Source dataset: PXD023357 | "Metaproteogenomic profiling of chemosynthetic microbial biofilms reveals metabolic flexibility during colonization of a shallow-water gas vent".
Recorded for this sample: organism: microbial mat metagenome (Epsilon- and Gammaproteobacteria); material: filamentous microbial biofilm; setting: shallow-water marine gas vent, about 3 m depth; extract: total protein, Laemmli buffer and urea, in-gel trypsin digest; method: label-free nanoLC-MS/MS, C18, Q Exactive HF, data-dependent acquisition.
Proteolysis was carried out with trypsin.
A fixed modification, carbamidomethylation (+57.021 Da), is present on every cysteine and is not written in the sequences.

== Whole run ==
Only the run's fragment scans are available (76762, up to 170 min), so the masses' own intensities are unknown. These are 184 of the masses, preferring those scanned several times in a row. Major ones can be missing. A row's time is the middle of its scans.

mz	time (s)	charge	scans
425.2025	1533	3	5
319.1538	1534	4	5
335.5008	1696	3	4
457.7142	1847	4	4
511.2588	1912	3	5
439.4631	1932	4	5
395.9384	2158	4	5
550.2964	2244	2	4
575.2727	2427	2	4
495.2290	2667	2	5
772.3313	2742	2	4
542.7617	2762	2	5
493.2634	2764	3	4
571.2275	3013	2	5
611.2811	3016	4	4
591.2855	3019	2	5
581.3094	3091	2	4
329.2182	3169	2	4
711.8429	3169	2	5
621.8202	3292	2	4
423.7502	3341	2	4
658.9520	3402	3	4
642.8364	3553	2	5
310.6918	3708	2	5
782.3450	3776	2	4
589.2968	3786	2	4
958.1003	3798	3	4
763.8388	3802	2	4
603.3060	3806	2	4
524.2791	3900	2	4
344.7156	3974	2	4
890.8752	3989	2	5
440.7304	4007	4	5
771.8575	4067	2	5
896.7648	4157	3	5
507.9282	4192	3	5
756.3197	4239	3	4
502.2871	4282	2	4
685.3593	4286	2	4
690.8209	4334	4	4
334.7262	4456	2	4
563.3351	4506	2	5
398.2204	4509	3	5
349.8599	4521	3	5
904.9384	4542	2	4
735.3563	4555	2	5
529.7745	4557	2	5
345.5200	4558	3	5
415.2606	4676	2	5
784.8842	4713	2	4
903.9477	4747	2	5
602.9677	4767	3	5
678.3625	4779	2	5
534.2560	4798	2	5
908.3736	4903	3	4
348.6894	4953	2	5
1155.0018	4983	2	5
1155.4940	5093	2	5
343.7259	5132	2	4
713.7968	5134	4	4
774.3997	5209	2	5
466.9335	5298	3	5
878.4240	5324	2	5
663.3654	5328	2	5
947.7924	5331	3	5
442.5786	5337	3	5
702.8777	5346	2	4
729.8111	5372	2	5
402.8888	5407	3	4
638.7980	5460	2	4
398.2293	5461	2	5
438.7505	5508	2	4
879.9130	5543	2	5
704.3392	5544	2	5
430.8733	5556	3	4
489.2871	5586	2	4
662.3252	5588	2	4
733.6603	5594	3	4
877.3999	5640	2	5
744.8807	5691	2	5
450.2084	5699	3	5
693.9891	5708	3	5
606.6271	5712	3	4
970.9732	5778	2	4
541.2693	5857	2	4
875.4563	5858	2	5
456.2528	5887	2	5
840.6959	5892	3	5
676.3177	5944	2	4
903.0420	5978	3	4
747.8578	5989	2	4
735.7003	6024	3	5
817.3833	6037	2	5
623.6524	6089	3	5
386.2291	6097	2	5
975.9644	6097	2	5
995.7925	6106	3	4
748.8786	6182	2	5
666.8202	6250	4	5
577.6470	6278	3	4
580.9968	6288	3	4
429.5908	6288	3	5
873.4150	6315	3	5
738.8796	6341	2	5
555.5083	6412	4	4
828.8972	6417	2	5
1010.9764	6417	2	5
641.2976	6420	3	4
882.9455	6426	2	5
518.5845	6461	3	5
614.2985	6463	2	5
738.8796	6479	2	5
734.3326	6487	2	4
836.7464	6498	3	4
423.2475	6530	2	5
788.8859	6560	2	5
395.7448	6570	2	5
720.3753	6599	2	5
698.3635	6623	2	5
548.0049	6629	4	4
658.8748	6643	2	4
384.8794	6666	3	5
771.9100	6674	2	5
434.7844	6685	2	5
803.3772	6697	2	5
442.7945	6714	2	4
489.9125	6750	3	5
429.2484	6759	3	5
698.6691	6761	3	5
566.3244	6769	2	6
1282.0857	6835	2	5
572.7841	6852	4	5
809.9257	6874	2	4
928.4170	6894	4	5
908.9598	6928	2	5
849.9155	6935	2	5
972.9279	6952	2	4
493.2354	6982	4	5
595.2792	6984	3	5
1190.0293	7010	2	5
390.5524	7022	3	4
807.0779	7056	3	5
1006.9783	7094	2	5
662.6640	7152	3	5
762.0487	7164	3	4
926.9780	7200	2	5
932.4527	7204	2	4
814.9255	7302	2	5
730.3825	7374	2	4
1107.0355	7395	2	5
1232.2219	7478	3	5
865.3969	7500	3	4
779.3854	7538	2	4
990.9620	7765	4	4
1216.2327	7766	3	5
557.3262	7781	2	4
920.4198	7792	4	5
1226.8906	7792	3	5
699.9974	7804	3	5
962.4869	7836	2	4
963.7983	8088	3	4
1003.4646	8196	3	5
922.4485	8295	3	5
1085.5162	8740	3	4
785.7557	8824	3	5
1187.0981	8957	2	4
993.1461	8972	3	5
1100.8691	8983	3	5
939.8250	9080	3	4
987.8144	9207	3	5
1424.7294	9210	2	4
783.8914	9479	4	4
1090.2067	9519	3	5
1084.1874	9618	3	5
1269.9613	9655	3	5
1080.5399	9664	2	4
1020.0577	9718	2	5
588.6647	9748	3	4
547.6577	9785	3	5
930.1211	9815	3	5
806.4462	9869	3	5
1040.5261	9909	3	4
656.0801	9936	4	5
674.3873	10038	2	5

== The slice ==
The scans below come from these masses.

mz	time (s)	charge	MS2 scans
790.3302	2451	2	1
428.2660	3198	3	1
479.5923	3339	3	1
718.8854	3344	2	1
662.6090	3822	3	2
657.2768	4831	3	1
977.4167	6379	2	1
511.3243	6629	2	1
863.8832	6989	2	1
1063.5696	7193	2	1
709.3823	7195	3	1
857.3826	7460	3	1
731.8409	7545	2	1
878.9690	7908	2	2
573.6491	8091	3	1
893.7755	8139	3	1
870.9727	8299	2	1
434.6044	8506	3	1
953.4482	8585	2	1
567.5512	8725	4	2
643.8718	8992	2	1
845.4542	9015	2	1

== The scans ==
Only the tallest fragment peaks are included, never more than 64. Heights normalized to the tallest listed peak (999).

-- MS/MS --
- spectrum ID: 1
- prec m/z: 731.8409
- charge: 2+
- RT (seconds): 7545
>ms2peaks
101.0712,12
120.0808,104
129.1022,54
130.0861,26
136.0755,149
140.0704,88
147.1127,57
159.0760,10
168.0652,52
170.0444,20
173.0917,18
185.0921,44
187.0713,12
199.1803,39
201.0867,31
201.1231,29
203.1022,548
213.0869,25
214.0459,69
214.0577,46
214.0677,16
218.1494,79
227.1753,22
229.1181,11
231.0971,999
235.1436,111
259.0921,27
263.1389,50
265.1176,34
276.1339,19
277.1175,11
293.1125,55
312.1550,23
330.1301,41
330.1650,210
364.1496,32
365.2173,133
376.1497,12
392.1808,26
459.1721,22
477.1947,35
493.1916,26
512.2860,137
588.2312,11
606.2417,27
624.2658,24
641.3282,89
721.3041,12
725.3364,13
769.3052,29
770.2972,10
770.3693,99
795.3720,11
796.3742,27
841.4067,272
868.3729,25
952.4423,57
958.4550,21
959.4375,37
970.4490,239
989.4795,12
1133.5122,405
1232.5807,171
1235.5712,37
Peptide: TEVYEAEEFFAK
Certainty: 99%
Other possibilities: none close
Peak assignments: F immonium 120.0808, y_1-18 129.1022, y_1-17 130.0861, Y immonium 136.0755, y_1 147.1127, internal EA-28 173.0917, internal EA 201.0867, y_2-17 201.1231, a_2 203.1022, b_2-18 213.0869, y_2 218.1494, internal EV 229.1181, b_2 231.0971, internal VY-28 235.1436, internal EE 259.0921, internal VY 263.1389, internal YE-28 265.1176, internal EF 277.1175, internal YE 293.1125, b_3-18 312.1550, internal EAE 330.1301, b_3 330.1650, internal YEA 364.1496, y_3 365.2173, internal EVY 392.1808, internal EAEE 459.1721, internal AEEF 477.1947, internal YEAE 493.1916, y_4 512.2860, y_5 641.3282, y_6 770.3693, y_7 841.4067, y_8-18 952.4423, y_8 970.4490, y_9 1133.5122, y_10 1232.5807

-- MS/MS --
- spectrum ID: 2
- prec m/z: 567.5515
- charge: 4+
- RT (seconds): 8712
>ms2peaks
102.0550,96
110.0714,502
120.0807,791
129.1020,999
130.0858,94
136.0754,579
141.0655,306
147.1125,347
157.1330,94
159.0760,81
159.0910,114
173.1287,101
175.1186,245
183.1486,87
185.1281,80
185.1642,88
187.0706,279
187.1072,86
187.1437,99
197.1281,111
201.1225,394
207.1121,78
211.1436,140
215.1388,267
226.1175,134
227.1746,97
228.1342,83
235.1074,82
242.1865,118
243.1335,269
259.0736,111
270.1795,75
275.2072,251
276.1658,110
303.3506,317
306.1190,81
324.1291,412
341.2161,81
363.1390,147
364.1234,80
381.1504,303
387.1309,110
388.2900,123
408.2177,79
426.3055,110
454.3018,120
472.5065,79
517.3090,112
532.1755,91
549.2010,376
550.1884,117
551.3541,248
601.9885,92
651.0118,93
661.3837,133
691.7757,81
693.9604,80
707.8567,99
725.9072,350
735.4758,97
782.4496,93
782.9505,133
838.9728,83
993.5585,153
Peptide: ADLEM[Oxidation]QIESLKEELAYLKK
Certainty: 99%
Other possibilities: none close
Peak assignments: E immonium 102.0550, y_1-18 129.1020, y_1-17 130.0858, Y immonium 136.0754, y_1 147.1125, a_2 159.0760, b_2 187.0706, y_2 275.2072, y_3 388.2900, y_4 551.3541, y_11^2 661.3837, y_12^2 725.9072, y_6 735.4758, y_13^2 782.4496, y_13^2+i 782.9505, y_8 993.5585

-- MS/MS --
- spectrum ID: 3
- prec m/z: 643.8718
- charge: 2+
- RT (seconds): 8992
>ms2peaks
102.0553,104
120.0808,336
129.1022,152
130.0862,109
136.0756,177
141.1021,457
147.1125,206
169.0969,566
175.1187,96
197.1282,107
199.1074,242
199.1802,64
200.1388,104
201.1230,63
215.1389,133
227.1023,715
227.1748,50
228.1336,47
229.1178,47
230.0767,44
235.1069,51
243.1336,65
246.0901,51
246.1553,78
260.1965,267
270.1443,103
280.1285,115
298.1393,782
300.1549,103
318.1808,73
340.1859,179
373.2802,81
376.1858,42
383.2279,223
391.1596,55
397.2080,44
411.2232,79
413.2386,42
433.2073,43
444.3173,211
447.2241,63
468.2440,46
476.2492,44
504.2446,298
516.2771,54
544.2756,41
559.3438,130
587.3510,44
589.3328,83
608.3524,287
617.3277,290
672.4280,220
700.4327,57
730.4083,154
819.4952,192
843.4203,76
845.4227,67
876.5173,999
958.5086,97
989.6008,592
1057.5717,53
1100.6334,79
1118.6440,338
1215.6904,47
Peptide: APEIGFIDAILK
Certainty: 99%
Other possibilities: none close
Peak assignments: E immonium 102.0553, F immonium 120.0808, y_1-18 129.1022, y_1-17 130.0862, a_2 141.1021, y_1 147.1125, b_2 169.0969, internal PE-28 199.1074, internal IL-28 199.1802, internal ID-28 201.1230, internal EI-28 215.1389, internal PE 227.1023, internal IL 227.1748, internal ID 229.1178, internal EI 243.1336, y_2 260.1965, a_3 270.1443, b_3-18 280.1285, b_3 298.1393, internal EIG 300.1549, internal IGF 318.1808, internal PEI 340.1859, y_3 373.2802, internal FID 376.1858, a_4 383.2279, internal PEIG 397.2080, b_4 411.2232, internal IDAI 413.2386, internal GFID 433.2073, y_4 444.3173, internal EIGF 447.2241, b_5 468.2440, internal PEIGF 544.2756, y_5 559.3438, y_11^2 608.3524, y_6 672.4280, y_7 819.4952, b_8 843.4203, y_8 876.5173, y_9 989.6008, y_10-18 1100.6334, y_10 1118.6440, y_11 1215.6904

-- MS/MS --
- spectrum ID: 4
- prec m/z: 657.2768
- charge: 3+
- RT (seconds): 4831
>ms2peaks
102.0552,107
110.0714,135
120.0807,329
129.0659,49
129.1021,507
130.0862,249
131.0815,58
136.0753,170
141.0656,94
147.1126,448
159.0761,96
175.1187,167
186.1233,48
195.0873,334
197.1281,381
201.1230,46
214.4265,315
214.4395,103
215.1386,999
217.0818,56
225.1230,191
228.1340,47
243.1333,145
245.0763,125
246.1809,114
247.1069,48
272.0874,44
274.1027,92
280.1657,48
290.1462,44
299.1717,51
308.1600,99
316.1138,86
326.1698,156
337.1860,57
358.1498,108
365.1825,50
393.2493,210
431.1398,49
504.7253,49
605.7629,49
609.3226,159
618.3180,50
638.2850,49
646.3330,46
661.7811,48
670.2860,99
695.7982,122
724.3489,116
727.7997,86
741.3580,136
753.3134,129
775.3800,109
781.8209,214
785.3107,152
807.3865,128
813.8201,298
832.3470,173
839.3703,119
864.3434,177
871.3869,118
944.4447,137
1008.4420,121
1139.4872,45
Peptide: ELTGDDEAMHM[Oxidation]DTDFVK
Certainty: 99%
Other possibilities: none close
Peak assignments: a_1 102.0552, H immonium 110.0714, F immonium 120.0807, y_1-18 129.1021, y_1-17 130.0862, internal TG-28 131.0815, internal TG-18 141.0656, y_1 147.1126, internal TG 159.0761, y_3^2 197.1281, a_2 215.1386, internal DT 217.0818, b_2-18 225.1230, b_2 243.1333, internal DE 245.0763, y_2 246.1809, internal TGD 274.1027, internal DEA 316.1138, b_3-18 326.1698, y_3 393.2493, internal DDEA 431.1398, y_8^2 504.7253, y_10^2 605.7629, y_5 609.3226, y_11-64^2 638.2850, y_11^2 670.2860, y_12-64^2 695.7982, y_6 724.3489, y_12^2 727.7997, y_13-64^2 753.3134, y_14-64^2 781.8209, y_13^2 785.3107, y_7-64 807.3865, y_14^2 813.8201, y_15-64^2 832.3470, y_15^2 864.3434, y_7 871.3869, y_8-64 944.4447, y_8 1008.4420, y_9 1139.4872

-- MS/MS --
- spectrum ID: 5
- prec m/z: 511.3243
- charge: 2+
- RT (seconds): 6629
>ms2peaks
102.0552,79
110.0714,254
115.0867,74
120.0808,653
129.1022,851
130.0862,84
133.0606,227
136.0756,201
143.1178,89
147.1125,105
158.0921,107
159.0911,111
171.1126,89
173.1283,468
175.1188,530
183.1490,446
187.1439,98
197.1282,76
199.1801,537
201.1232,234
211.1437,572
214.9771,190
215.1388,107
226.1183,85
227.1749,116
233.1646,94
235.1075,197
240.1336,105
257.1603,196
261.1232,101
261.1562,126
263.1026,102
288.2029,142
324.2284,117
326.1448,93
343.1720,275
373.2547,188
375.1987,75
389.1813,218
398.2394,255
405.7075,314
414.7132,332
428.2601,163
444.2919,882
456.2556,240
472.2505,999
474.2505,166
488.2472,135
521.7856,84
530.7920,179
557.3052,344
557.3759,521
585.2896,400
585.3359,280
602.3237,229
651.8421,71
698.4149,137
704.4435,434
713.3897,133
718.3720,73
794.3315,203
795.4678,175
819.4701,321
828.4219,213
Peptide: LIPLIPNNK
Certainty: 98%
Other possibilities: none close
Peak assignments: y_1-18 129.1022, y_1-17 130.0862, y_1 147.1125, a_2 199.1801, b_2 227.1749, y_2 261.1562, b_3 324.2284, y_3 375.1987, y_7^2 398.2394, y_4 472.2505, y_5 585.3359, y_6 698.4149, y_7 795.4678

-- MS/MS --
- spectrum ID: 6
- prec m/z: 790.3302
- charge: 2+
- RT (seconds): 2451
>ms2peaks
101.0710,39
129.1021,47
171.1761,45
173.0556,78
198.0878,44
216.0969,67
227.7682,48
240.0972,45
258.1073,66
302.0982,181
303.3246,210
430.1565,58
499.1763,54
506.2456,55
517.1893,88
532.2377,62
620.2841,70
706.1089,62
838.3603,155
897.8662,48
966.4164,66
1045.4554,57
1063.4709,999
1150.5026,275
Peptide: DGEQSPGASMNTEEK
Certainty: 99%
Other possibilities: none close
Peak assignments: Q immonium 101.0710, y_1-18 129.1021, b_2 173.0556, internal QS-18 198.0878, internal QS 216.0969, internal EQ-18 240.0972, internal EQ 258.1073, b_3 302.0982, b_4 430.1565, b_5-18 499.1763, y_4 506.2456, b_5 517.1893, y_10^2 532.2377, y_5 620.2841, y_7 838.3603, y_9 966.4164, y_10-18 1045.4554, y_10 1063.4709, y_11 1150.5026

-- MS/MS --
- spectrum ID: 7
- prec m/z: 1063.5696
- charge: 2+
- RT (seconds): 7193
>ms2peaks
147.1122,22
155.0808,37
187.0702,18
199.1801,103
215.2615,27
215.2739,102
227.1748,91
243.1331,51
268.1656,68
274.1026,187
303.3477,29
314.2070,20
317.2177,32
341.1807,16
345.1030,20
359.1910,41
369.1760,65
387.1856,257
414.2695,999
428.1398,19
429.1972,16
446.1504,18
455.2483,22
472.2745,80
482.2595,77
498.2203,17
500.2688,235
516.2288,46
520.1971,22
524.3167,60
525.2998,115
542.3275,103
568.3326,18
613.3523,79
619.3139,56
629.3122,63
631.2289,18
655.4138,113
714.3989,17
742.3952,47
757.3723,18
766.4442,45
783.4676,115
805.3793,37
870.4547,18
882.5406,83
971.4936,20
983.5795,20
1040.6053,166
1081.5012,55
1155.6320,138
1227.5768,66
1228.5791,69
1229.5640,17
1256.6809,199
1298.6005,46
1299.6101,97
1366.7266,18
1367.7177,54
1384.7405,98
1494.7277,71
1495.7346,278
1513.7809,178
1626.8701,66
Peptide: ILSGEIEQTDGTVQLQPGLK
Certainty: 99%
Other possibilities: none close
Peak assignments: y_1 147.1122, internal PG 155.0808, internal GE 187.0702, a_2 199.1801, b_2 227.1748, internal EI 243.1331, internal PGL 268.1656, internal SGE 274.1026, b_3 314.2070, y_3 317.2177, internal LSGE 387.1856, y_4 414.2695, internal GEIE 429.1972, a_5 472.2745, b_5-18 482.2595, b_5 500.2688, y_5-17 525.2998, y_5 542.3275, b_6 613.3523, y_6 655.4138, a_7 714.3989, b_7 742.3952, y_7-17 766.4442, y_7 783.4676, b_8 870.4547, y_8 882.5406, b_9 971.4936, y_9 983.5795, y_10 1040.6053, y_11 1155.6320, b_12-17 1227.5768, b_12-17+i 1228.5791, y_12 1256.6809, y_13-18 1366.7266, y_13-17 1367.7177, y_13 1384.7405, y_14 1513.7809, y_15 1626.8701

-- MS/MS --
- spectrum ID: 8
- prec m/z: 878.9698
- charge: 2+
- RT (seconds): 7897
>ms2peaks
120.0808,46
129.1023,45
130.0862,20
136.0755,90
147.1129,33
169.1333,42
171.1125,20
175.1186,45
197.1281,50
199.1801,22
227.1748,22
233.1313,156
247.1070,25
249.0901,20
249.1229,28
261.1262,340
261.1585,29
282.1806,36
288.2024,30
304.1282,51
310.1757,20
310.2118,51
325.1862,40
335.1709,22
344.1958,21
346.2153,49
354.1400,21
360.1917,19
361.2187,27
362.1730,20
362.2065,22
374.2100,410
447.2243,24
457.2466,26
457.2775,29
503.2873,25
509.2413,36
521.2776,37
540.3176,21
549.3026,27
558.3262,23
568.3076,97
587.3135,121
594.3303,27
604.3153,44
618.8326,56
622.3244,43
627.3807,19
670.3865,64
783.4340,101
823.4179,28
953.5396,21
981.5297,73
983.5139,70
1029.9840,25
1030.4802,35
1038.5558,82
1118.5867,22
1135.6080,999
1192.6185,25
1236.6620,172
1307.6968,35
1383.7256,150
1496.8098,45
Peptide: M[Oxidation]LLFTPGPTPVPESVR
Certainty: 99%
Other possibilities: none close
Peak assignments: F immonium 120.0808, y_1 175.1186, b_2-64 197.1281, internal LL-28 199.1801, internal LL 227.1748, a_2 233.1313, internal FT 249.1229, b_2 261.1262, internal LF 261.1585, b_3-64 310.2118, y_3-17 344.1958, a_3 346.2153, y_3 361.2187, internal LFT 362.2065, b_3 374.2100, b_4-64 457.2775, b_4 521.2776, internal PGPTPV 549.3026, b_5-64 558.3262, y_11^2 568.3076, y_5 587.3135, a_5 594.3303, b_5-18 604.3153, y_12^2 618.8326, b_5 622.3244, y_7 783.4340, y_9 981.5297, y_10 1038.5558, y_11-17 1118.5867, y_11 1135.6080, y_12 1236.6620, y_13 1383.7256, y_14 1496.8098

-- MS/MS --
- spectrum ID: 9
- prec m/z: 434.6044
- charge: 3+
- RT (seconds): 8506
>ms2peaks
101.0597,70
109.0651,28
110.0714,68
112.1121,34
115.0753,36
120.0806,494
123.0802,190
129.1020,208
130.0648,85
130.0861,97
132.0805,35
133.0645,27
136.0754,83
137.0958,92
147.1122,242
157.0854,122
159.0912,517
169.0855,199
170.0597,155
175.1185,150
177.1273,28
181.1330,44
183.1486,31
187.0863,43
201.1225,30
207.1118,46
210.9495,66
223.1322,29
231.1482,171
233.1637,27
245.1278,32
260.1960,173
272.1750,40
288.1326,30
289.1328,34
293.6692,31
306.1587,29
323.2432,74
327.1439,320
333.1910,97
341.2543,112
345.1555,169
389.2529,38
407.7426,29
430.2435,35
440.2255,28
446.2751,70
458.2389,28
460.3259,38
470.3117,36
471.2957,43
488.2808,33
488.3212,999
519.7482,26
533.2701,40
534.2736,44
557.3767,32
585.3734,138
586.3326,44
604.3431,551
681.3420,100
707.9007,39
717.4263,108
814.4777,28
Peptide: KLVFPLGTWLK
Certainty: 99%
Other possibilities: none close
Peak assignments: F immonium 120.0806, y_1-18 129.1020, y_1-17 130.0861, y_1 147.1122, W immonium 159.0912, internal FP 245.1278, y_2 260.1960, internal TW 288.1326, y_5-18^2 293.6692, b_3-18 323.2432, internal GTW-18 327.1439, b_3 341.2543, internal GTW 345.1555, y_7^2 407.7426, y_3 446.2751, internal LGTW 458.2389, a_4 460.3259, b_4-18 470.3117, b_4-17 471.2957, b_4 488.3212, a_5 557.3767, b_5 585.3734, y_5-18 586.3326, y_5 604.3431, y_6 717.4263, y_7 814.4777

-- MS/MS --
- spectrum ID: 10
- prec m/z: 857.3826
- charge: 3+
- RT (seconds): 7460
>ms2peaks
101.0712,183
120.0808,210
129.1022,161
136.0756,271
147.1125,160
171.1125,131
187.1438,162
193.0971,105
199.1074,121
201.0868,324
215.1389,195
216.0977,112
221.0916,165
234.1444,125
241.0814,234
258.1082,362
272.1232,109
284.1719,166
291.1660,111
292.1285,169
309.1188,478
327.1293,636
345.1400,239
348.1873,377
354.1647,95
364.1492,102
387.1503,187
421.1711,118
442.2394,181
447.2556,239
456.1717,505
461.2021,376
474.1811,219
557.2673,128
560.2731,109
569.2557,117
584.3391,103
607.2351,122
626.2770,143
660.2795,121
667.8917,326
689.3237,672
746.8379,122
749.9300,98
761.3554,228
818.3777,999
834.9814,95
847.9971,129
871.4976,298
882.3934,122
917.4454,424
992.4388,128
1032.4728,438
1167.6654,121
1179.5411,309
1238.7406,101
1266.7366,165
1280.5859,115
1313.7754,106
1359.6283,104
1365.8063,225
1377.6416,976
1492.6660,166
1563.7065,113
Peptide: ESQELGYAEADPTFDVGGFDASHK
Certainty: 99%
Other possibilities: none close
Peak assignments: Q immonium 101.0712, F immonium 120.0808, y_1-18 129.1022, Y immonium 136.0756, y_1 147.1125, internal LG 171.1125, internal GY-28 193.0971, internal PT 199.1074, internal AE 201.0868, internal SQ 216.0977, internal GY 221.0916, internal QE 258.1082, internal AEA 272.1232, y_2 284.1719, internal GYA 292.1285, b_3-18 327.1293, b_3 345.1400, internal YAE 364.1492, internal AEAD 387.1503, internal GYAE 421.1711, y_4 442.2394, b_4-18 456.1717, internal DPTF 461.2021, b_4 474.1811, y_5 557.2673, internal PTFDV 560.2731, b_5-18 569.2557, b_6-18 626.2770, y_13^2 689.3237, y_14^2 746.8379, y_7 761.3554, y_8 818.3777, y_17^2 882.3934, y_9 917.4454, y_19^2 992.4388, y_10 1032.4728, y_11 1179.5411, y_12 1280.5859, y_13-18 1359.6283, y_13 1377.6416, y_14 1492.6660, y_15 1563.7065

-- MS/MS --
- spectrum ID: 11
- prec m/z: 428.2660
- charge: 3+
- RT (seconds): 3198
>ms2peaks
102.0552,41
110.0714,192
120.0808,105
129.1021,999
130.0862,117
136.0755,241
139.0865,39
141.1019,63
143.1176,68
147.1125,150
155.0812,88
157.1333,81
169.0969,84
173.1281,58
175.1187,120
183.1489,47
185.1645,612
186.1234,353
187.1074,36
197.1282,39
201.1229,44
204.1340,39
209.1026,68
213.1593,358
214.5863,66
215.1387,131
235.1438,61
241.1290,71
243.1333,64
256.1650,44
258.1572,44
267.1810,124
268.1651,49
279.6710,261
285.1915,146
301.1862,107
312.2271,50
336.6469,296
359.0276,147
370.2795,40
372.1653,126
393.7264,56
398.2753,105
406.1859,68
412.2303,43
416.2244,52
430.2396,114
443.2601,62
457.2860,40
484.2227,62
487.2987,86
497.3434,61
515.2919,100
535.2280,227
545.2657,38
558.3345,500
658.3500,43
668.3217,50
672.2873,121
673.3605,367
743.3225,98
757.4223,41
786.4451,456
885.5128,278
Peptide: GKVIVLDTRPGK
Certainty: 99%
Other possibilities: none close
Peak assignments: y_1-18 129.1021, y_1-17 130.0862, y_1 147.1125, b_2-17 169.0969, b_2 186.1234, y_2-17 187.1074, y_2 204.1340, b_3-18 267.1810, b_3-17 268.1651, y_5^2 279.6710, b_3 285.1915, y_3 301.1862, internal VIV 312.2271, a_4 370.2795, y_7^2 393.7264, b_4 398.2753, internal TRPG 412.2303, y_8^2 443.2601, y_4 457.2860, b_5 497.3434, y_5 558.3345, y_6 673.3605, y_7 786.4451, y_8 885.5128

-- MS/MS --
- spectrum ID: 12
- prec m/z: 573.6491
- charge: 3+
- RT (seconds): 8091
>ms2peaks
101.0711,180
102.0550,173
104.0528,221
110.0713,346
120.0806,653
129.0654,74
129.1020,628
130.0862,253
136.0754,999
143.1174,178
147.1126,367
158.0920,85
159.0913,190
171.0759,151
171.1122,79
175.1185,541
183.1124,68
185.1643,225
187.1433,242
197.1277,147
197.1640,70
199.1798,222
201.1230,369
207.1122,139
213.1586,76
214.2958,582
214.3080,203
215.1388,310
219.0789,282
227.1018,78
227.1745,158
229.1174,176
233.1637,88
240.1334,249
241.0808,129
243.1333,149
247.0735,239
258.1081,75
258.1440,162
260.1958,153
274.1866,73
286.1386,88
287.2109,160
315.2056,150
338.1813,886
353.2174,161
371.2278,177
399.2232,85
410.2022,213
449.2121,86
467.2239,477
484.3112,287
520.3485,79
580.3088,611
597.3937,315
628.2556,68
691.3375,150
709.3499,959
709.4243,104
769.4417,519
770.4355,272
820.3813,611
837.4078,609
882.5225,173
Peptide: KEILLDGLQELEYR
Certainty: 99%
Other possibilities: none close
Peak assignments: Q immonium 101.0711, E immonium 102.0550, Y immonium 136.0754, internal GL-28 143.1174, y_1-17 158.0920, internal GL 171.1122, y_1 175.1185, internal IL-28 199.1798, internal LD-28 201.1230, internal EI-28 215.1388, internal IL 227.1745, internal LD 229.1174, b_2-18 240.1334, internal EI 243.1333, internal QE 258.1081, b_2 258.1440, internal LDG 286.1386, y_2 338.1813, b_3-18 353.2174, b_3 371.2278, internal LLDG 399.2232, y_6-18^2 410.2022, y_3-18 449.2121, y_3 467.2239, b_4 484.3112, y_4 580.3088, b_5 597.3937, y_5-18 691.3375, y_5 709.3499, b_7 769.4417, y_6-17 820.3813, y_6 837.4078, b_8 882.5225

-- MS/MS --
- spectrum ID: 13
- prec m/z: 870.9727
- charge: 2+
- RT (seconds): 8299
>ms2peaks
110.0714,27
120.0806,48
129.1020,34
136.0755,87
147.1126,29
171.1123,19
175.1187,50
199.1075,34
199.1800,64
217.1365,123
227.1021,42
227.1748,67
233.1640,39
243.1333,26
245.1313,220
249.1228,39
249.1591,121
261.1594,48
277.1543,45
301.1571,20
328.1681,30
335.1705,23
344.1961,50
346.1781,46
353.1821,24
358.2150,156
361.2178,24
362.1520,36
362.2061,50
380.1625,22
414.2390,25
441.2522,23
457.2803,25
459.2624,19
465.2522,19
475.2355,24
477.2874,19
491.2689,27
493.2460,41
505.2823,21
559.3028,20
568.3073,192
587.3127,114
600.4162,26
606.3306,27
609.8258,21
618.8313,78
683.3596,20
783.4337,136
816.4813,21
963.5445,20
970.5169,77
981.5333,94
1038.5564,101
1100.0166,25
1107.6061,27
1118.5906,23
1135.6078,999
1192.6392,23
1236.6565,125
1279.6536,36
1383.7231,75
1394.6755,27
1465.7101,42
Against scan 8, the neutral mass is about 15.99 Da lighter. Shared peaks include scan 8's y_7, y_9, y_10, y_11, y_11^2, y_12, y_12^2 and y_13. Shifted by that mass: scan 8's b_2 to 245.1313, b_3 to 358.2150, b_4 to 505.2823, b_5 to 606.3306.
Peptide: MLLFTPGPTPVPESVR
Certainty: 99%
Other possibilities: none close
Peak assignments: F immonium 120.0806, internal TP-28 171.1123, y_1 175.1187, internal TP 199.1075, internal LL-28 199.1800, a_2 217.1365, internal PE 227.1021, internal LL 227.1748, internal LF-28 233.1640, b_2 245.1313, internal FT 249.1228, internal LF 261.1594, y_3-17 344.1961, internal FTP 346.1781, internal TPGP 353.1821, b_3 358.2150, y_3 361.2178, internal LFT 362.2061, internal LFTP 459.2624, a_4 477.2874, y_9^2 491.2689, b_4 505.2823, y_11-18^2 559.3028, y_11^2 568.3073, y_5 587.3127, b_5 606.3306, y_12-18^2 609.8258, y_12^2 618.8313, y_13-18^2 683.3596, y_7 783.4337, y_9 981.5333, y_10 1038.5564, y_11-17 1118.5906, y_11 1135.6078, y_12 1236.6565, y_13 1383.7231

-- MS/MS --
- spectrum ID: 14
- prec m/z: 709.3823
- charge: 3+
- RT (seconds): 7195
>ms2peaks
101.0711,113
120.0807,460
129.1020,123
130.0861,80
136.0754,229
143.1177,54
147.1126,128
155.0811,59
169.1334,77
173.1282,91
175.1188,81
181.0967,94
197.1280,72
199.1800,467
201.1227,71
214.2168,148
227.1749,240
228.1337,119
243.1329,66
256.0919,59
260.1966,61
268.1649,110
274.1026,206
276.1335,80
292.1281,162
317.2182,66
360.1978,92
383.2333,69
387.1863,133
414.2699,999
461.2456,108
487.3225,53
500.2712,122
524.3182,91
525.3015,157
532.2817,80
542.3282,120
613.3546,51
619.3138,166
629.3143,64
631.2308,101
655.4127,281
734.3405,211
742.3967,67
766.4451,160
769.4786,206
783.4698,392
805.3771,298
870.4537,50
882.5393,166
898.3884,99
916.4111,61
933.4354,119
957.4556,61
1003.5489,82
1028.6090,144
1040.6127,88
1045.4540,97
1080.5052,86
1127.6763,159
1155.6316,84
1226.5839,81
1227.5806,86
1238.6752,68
The same neutral mass as scan 7, in a different charge state and at about the same time. Shared peaks include scan 7's y_3, y_4, y_5, y_6, y_7, y_8, y_10 and y_11.
Peptide: ILSGEIEQTDGTVQLQPGLK
Certainty: 99%
Other possibilities: none close
Peak assignments: Q immonium 101.0711, y_1-18 129.1020, y_1-17 130.0861, y_1 147.1126, internal PG 155.0811, internal LS-28 173.1282, a_2 199.1800, internal LS 201.1227, b_2 227.1749, internal VQ 228.1337, internal EI 243.1329, internal SGE-18 256.0919, y_2 260.1966, internal PGL 268.1649, internal SGE 274.1026, y_3 317.2182, internal LSGE 387.1863, y_4 414.2699, b_5 500.2712, y_5-17 525.3015, y_5 542.3282, b_6 613.3546, y_6 655.4127, b_7 742.3967, y_7-17 766.4451, y_7 783.4698, b_8 870.4537, y_8 882.5393, y_10 1040.6127, y_11 1155.6316, b_12-18 1226.5839, b_12-17 1227.5806, y_12-18 1238.6752

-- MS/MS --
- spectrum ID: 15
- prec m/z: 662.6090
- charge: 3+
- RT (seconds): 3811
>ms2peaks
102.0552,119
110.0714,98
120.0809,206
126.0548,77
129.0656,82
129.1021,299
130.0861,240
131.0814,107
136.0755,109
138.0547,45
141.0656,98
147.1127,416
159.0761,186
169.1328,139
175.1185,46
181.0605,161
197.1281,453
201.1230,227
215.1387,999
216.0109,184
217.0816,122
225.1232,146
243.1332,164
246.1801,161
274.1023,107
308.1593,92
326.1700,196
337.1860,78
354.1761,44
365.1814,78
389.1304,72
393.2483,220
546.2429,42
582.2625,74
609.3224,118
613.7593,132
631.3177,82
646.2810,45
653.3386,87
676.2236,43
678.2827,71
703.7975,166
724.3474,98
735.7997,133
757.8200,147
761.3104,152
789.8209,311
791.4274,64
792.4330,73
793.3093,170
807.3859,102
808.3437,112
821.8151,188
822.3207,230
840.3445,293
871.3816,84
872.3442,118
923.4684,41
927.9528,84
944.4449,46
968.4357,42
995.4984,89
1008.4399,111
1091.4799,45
Compared with scan 4, the neutral mass is about 16.00 Da heavier. Shared peaks include that scan's y_1, y_2, y_3, y_3^2, y_5, y_6, y_7 and y_8. Shifted by that mass, divided by the ion's charge: scan 4's y_10^2 to 613.7593, y_11^2 to 678.2827, y_12^2 to 735.7997, y_13^2 to 793.3093, y_14^2 to 821.8151.
Peptide: ELTGDDEAM[Oxidation]HM[Oxidation]DTDFVK
Certainty: 99%
Other possibilities: none close
Peak assignments: a_1 102.0552, H immonium 110.0714, F immonium 120.0809, y_1-18 129.1021, y_1-17 130.0861, internal TG-28 131.0814, internal TG-18 141.0656, y_1 147.1127, internal TG 159.0761, y_3^2 197.1281, a_2 215.1387, internal DT 217.0816, b_2-18 225.1232, b_2 243.1332, y_2 246.1801, internal TGD 274.1023, b_3-18 326.1700, internal TGDD 389.1304, y_3 393.2483, y_5 609.3224, y_10^2 613.7593, y_11-64^2 646.2810, y_11^2 678.2827, y_12-64^2 703.7975, y_6 724.3474, y_12^2 735.7997, y_13-64^2 761.3104, y_14-64^2 789.8209, y_13^2 793.3093, y_7-64 807.3859, y_14^2 821.8151, y_14^2+i 822.3207, y_15-64^2 840.3445, y_7 871.3816, y_15^2 872.3442, y_8-64 944.4449, y_8 1008.4399, y_9-64 1091.4799

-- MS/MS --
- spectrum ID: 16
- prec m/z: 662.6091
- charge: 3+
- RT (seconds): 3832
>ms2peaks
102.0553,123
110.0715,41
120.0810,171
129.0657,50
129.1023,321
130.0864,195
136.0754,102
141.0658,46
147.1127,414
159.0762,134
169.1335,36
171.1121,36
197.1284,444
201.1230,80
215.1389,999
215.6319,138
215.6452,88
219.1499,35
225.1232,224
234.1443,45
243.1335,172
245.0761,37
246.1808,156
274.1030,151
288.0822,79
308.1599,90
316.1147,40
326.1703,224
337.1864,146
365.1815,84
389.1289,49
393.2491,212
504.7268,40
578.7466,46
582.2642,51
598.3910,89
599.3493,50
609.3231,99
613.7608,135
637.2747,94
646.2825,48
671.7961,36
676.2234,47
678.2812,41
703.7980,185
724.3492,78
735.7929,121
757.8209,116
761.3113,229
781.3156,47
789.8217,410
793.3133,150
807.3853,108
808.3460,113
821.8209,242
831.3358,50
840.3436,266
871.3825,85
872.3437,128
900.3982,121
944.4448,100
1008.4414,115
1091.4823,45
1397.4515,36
The same precursor as scan 15 and at about the same time. Shared peaks include that scan's y_7, y_8, y_10^2, y_11^2, y_12^2, y_13^2, y_14^2 and y_15^2.
Peptide: ELTGDDEAM[Oxidation]HM[Oxidation]DTDFVK
Certainty: 99%
Other possibilities: none close
Peak assignments: a_1 102.0553, H immonium 110.0715, F immonium 120.0810, y_1-18 129.1023, y_1-17 130.0864, internal TG-18 141.0658, y_1 147.1127, internal TG 159.0762, y_3^2 197.1284, a_2 215.1389, b_2-18 225.1232, b_2 243.1335, internal DE 245.0761, y_2 246.1808, internal TGD 274.1030, internal GDD 288.0822, internal DEA 316.1147, b_3-18 326.1703, internal TGDD 389.1289, y_3 393.2491, y_8^2 504.7268, y_5 609.3231, y_10^2 613.7608, y_11-64^2 646.2825, y_11^2 678.2812, y_12-64^2 703.7980, y_6 724.3492, y_12^2 735.7929, y_13-64^2 761.3113, y_14-64^2 789.8217, y_13^2 793.3133, y_7-64 807.3853, y_14^2 821.8209, b_8 831.3358, y_15-64^2 840.3436, y_7 871.3825, y_15^2 872.3437, y_8-64 944.4448, y_8 1008.4414, y_9-64 1091.4823

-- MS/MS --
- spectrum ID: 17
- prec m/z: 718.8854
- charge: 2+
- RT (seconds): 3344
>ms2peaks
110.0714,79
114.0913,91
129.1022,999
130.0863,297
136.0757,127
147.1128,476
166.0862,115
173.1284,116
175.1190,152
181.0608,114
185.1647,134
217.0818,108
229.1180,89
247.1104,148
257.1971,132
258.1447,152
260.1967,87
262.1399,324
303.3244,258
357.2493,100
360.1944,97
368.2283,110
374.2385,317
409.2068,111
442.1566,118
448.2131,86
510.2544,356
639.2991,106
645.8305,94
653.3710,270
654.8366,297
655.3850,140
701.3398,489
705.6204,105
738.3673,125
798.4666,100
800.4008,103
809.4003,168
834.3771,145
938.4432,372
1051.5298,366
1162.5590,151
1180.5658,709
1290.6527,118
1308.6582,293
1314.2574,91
Peptide: KKEIEAVETFDK
Certainty: 99%
Other possibilities: none close
Peak assignments: y_1-18 129.1022, y_1-17 130.0863, y_1 147.1128, internal VE 229.1180, b_2 257.1971, internal KE 258.1447, y_2 262.1399, b_3-18 368.2283, y_3 409.2068, y_4 510.2544, y_5 639.2991, b_11^2 645.8305, y_11^2 654.8366, y_6 738.3673, b_7 798.4666, y_7 809.4003, y_8 938.4432, y_9 1051.5298, y_10-18 1162.5590, y_10 1180.5658, b_11 1290.6527, y_11 1308.6582

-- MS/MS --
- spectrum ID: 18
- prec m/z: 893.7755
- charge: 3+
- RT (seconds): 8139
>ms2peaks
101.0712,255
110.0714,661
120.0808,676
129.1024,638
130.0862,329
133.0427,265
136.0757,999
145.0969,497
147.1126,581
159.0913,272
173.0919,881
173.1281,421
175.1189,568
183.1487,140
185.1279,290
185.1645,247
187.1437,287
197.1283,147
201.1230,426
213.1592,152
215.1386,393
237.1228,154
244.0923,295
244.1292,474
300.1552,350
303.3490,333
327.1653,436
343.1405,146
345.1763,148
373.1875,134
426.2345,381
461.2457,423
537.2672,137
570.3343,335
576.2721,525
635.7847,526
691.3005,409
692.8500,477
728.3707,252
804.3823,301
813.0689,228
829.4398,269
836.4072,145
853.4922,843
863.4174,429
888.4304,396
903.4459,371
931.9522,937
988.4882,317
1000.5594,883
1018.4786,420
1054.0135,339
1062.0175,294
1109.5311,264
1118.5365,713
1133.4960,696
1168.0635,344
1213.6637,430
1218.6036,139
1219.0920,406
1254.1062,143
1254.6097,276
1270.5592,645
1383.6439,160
Peptide: TAATVEMIHAASLLHDDVIDDANTR
Certainty: 99%
Other possibilities: none close
Peak assignments: H immonium 110.0714, a_2 145.0969, b_2 173.0919, internal TV-28 173.1281, y_1 175.1189, internal TV 201.1230, b_3 244.1292, b_4-18 327.1653, b_4 345.1763, y_3-17 373.1875, b_5-18 426.2345, y_4 461.2457, y_5 576.2721, y_11^2 635.7847, y_6 691.3005, y_7 804.3823, y_23^3 836.4072, y_16^2 863.4174, y_8 903.4459, y_17^2 931.9522, y_18^2 988.4882, y_9 1018.4786, y_19^2 1054.0135, y_20-18^2 1109.5311, y_20^2 1118.5365, y_10 1133.4960, y_21^2 1168.0635, y_22^2 1218.6036, y_23^2 1254.1062, y_23^2+i 1254.6097, y_11 1270.5592, y_12 1383.6439
Probable second peptide in the scan: VICSINVFPSVPQAVR, charge 2, m/z 893.49; its peaks: b_2 213.1592, y_5 570.3343, y_8 853.4922, y_9 1000.5594, y_11 1213.6637

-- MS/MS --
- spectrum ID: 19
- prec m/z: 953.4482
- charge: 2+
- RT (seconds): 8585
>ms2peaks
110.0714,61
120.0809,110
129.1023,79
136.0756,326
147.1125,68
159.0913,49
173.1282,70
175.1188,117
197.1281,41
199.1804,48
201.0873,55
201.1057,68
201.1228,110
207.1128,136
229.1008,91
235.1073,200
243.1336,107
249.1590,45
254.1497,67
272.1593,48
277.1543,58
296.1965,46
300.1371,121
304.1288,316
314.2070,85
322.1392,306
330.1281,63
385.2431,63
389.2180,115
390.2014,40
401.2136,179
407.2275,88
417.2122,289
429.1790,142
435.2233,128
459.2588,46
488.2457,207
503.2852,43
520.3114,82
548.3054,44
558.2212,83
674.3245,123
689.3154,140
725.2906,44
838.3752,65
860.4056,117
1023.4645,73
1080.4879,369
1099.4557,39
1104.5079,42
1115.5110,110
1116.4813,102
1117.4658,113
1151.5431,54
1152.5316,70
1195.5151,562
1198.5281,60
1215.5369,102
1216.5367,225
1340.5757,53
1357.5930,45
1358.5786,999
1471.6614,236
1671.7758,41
Peptide: YASLIYN[Deamidated]GYWWSPER
Certainty: 99%
Other possibilities: none close
Peak assignments: Y immonium 136.0756, W immonium 159.0913, internal SL-28 173.1282, y_1 175.1188, internal SL 201.1228, a_2 207.1128, b_2 235.1073, internal IY-28 249.1590, internal ASL-18 254.1497, internal ASL 272.1593, internal IY 277.1543, internal SLI-18 296.1965, b_3-18 304.1288, internal SLI 314.2070, b_3 322.1392, internal ASLI 385.2431, y_3 401.2136, a_4 407.2275, b_4-18 417.2122, b_4 435.2233, y_4 488.2457, a_5 520.3114, b_5 548.3054, y_5 674.3245, y_6 860.4056, y_7 1023.4645, y_8 1080.4879, y_9 1195.5151, b_10-17 1215.5369, y_10-18 1340.5757, y_10 1358.5786, y_11 1471.6614, y_13 1671.7758

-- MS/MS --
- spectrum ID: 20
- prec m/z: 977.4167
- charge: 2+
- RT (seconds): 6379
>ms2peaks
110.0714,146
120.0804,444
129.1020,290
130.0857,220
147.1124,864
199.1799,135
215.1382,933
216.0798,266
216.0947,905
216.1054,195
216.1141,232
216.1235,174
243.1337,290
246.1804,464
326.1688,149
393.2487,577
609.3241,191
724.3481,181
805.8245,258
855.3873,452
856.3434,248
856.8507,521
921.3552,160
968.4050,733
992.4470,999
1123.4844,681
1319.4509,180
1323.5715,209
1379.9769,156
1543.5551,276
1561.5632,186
Relative to scan 4, this peptide measures about 15.99 Da lighter. Recurring here: scan 4's b_2, y_1, y_2, y_3, y_5 and y_6. Moved by the same mass, divided by the ion's charge: scan 4's y_7 to 855.3873, y_8 to 992.4470, y_9 to 1123.4844, y_14^2 to 805.8245, y_15^2 to 856.3434.
Peptide: ELTGDDEAMHMDTDFVK
Certainty: 99%
Other possibilities: none close
Peak assignments: H immonium 110.0714, F immonium 120.0804, y_1-18 129.1020, y_1-17 130.0857, y_1 147.1124, a_2 215.1382, b_2 243.1337, y_2 246.1804, b_3-18 326.1688, y_3 393.2487, y_5 609.3241, y_6 724.3481, y_14^2 805.8245, y_7 855.3873, y_15^2 856.3434, prec-18^2 968.4050, y_8 992.4470, y_9 1123.4844, y_11 1323.5715, b_14-18 1543.5551, b_14 1561.5632

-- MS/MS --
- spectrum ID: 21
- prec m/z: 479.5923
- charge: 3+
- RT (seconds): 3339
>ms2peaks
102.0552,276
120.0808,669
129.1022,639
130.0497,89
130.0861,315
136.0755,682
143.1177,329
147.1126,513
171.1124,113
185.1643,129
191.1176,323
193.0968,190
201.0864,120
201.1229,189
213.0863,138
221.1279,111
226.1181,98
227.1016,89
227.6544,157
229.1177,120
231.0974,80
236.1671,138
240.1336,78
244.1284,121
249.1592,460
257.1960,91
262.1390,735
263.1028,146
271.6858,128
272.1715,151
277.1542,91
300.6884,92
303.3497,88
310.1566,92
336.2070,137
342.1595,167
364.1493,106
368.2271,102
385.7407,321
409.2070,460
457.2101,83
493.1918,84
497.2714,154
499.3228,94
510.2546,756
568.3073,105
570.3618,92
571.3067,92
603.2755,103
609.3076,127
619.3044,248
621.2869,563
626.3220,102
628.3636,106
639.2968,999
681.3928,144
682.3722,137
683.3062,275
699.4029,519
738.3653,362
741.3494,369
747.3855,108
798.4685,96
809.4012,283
The same neutral mass as scan 17, at another charge and at about the same time. Recurring here: that scan's b_7, y_1, y_2, y_3, y_4, y_5, y_6 and y_7.
Peptide: KKEIEAVETFDK
Certainty: 99%
Other possibilities: none close
Peak assignments: E immonium 102.0552, F immonium 120.0808, b_2^2 129.1022, y_1-17 130.0861, internal AV-28 143.1177, y_1 147.1126, internal AV 171.1124, internal EA 201.0864, internal VE-28 201.1229, internal ET-18 213.0863, internal VE 229.1177, internal ET 231.0974, y_2-18 244.1284, b_2 257.1960, y_2 262.1390, internal FD 263.1028, internal TFD 364.1493, b_3-18 368.2271, y_3 409.2070, internal ETFD 493.1918, b_4 499.3228, y_4 510.2546, y_5-18 621.2869, b_5 628.3636, y_5 639.2968, b_6-18 681.3928, b_6-17 682.3722, b_6 699.4029, y_6 738.3653, b_7 798.4685, y_7 809.4012

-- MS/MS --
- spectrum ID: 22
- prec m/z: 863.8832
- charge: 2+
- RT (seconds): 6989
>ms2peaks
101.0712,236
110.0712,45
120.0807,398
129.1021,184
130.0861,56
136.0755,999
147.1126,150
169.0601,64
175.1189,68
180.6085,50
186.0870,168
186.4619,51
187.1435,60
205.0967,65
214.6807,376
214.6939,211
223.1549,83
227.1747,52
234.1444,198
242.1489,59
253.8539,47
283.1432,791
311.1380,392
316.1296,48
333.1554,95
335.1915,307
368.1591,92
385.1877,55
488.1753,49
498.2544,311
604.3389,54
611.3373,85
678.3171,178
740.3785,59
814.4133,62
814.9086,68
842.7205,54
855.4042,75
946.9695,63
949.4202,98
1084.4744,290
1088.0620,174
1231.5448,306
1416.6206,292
Peptide: YFGQFNDDELYTSK
Certainty: 99%
Other possibilities: none close
Peak assignments: Q immonium 101.0712, F immonium 120.0807, y_1-18 129.1021, y_1-17 130.0861, Y immonium 136.0755, y_1 147.1126, internal GQ 186.0870, internal FG 205.0967, y_2 234.1444, a_2 283.1432, b_2 311.1380, internal FGQ 333.1554, y_3 335.1915, b_3 368.1591, y_4 498.2544, y_5 611.3373, y_6 740.3785, y_7 855.4042, y_9 1084.4744, y_10 1231.5448, y_12 1416.6206

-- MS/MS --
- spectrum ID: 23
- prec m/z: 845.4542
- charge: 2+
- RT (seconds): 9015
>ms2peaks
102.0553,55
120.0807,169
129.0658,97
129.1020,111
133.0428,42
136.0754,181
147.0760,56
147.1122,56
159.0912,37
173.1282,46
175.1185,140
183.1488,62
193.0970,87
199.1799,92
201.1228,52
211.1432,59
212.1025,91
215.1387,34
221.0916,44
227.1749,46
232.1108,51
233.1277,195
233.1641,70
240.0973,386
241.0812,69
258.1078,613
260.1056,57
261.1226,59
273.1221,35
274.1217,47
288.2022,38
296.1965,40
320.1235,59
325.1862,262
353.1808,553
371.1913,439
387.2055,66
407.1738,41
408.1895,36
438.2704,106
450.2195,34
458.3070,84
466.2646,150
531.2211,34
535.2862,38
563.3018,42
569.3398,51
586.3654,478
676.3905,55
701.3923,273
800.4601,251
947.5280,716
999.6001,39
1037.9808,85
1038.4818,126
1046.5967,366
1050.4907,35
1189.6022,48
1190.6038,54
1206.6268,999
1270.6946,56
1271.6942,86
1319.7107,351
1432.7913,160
Peptide: EQLICVFVDQGLLR
Certainty: 50%
Other possibilities: EQIICVFVDQGLLR 50%
The sequence fits with Ile and with Leu.
Peak assignments (first sequence): a_1 102.0553, F immonium 120.0807, C(cam) immonium 133.0428, y_1 175.1185, internal LI-28 199.1799, internal LI 227.1749, internal CV-28 232.1108, b_2-18 240.0973, b_2-17 241.0812, b_2 258.1078, internal CV 260.1056, internal IC 274.1217, y_2 288.2022, b_3-18 353.1808, b_3 371.1913, internal LIC 387.2055, internal CVF 407.1738, y_4 458.3070, b_4-18 466.2646, y_5-17 569.3398, y_5 586.3654, y_6 701.3923, y_7 800.4601, y_8 947.5280, y_9 1046.5967, y_10-17 1189.6022, y_10-17+i 1190.6038, y_10 1206.6268, y_11 1319.7107, y_12 1432.7913

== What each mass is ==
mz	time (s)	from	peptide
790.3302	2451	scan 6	DGEQSPGASMNTEEK
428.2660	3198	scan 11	GKVIVLDTRPGK
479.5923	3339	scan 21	KKEIEAVETFDK
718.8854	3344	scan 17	KKEIEAVETFDK
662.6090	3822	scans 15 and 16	ELTGDDEAM[Oxidation]HM[Oxidation]DTDFVK
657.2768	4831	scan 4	ELTGDDEAMHM[Oxidation]DTDFVK
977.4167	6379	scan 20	ELTGDDEAMHMDTDFVK
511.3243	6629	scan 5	LIPLIPNNK
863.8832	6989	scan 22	YFGQFNDDELYTSK
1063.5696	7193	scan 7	ILSGEIEQTDGTVQLQPGLK
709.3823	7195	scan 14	ILSGEIEQTDGTVQLQPGLK
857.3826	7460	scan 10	ESQELGYAEADPTFDVGGFDASHK
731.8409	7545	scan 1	TEVYEAEEFFAK
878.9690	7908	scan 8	M[Oxidation]LLFTPGPTPVPESVR
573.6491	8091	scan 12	KEILLDGLQELEYR
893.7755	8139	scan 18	TAATVEMIHAASLLHDDVIDDANTR
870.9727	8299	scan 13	MLLFTPGPTPVPESVR
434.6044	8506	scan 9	KLVFPLGTWLK
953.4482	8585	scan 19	YASLIYN[Deamidated]GYWWSPER
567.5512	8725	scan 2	ADLEM[Oxidation]QIESLKEELAYLKK
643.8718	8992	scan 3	APEIGFIDAILK
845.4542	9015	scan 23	EQLICVFVDQGLLR (I or L uncertain)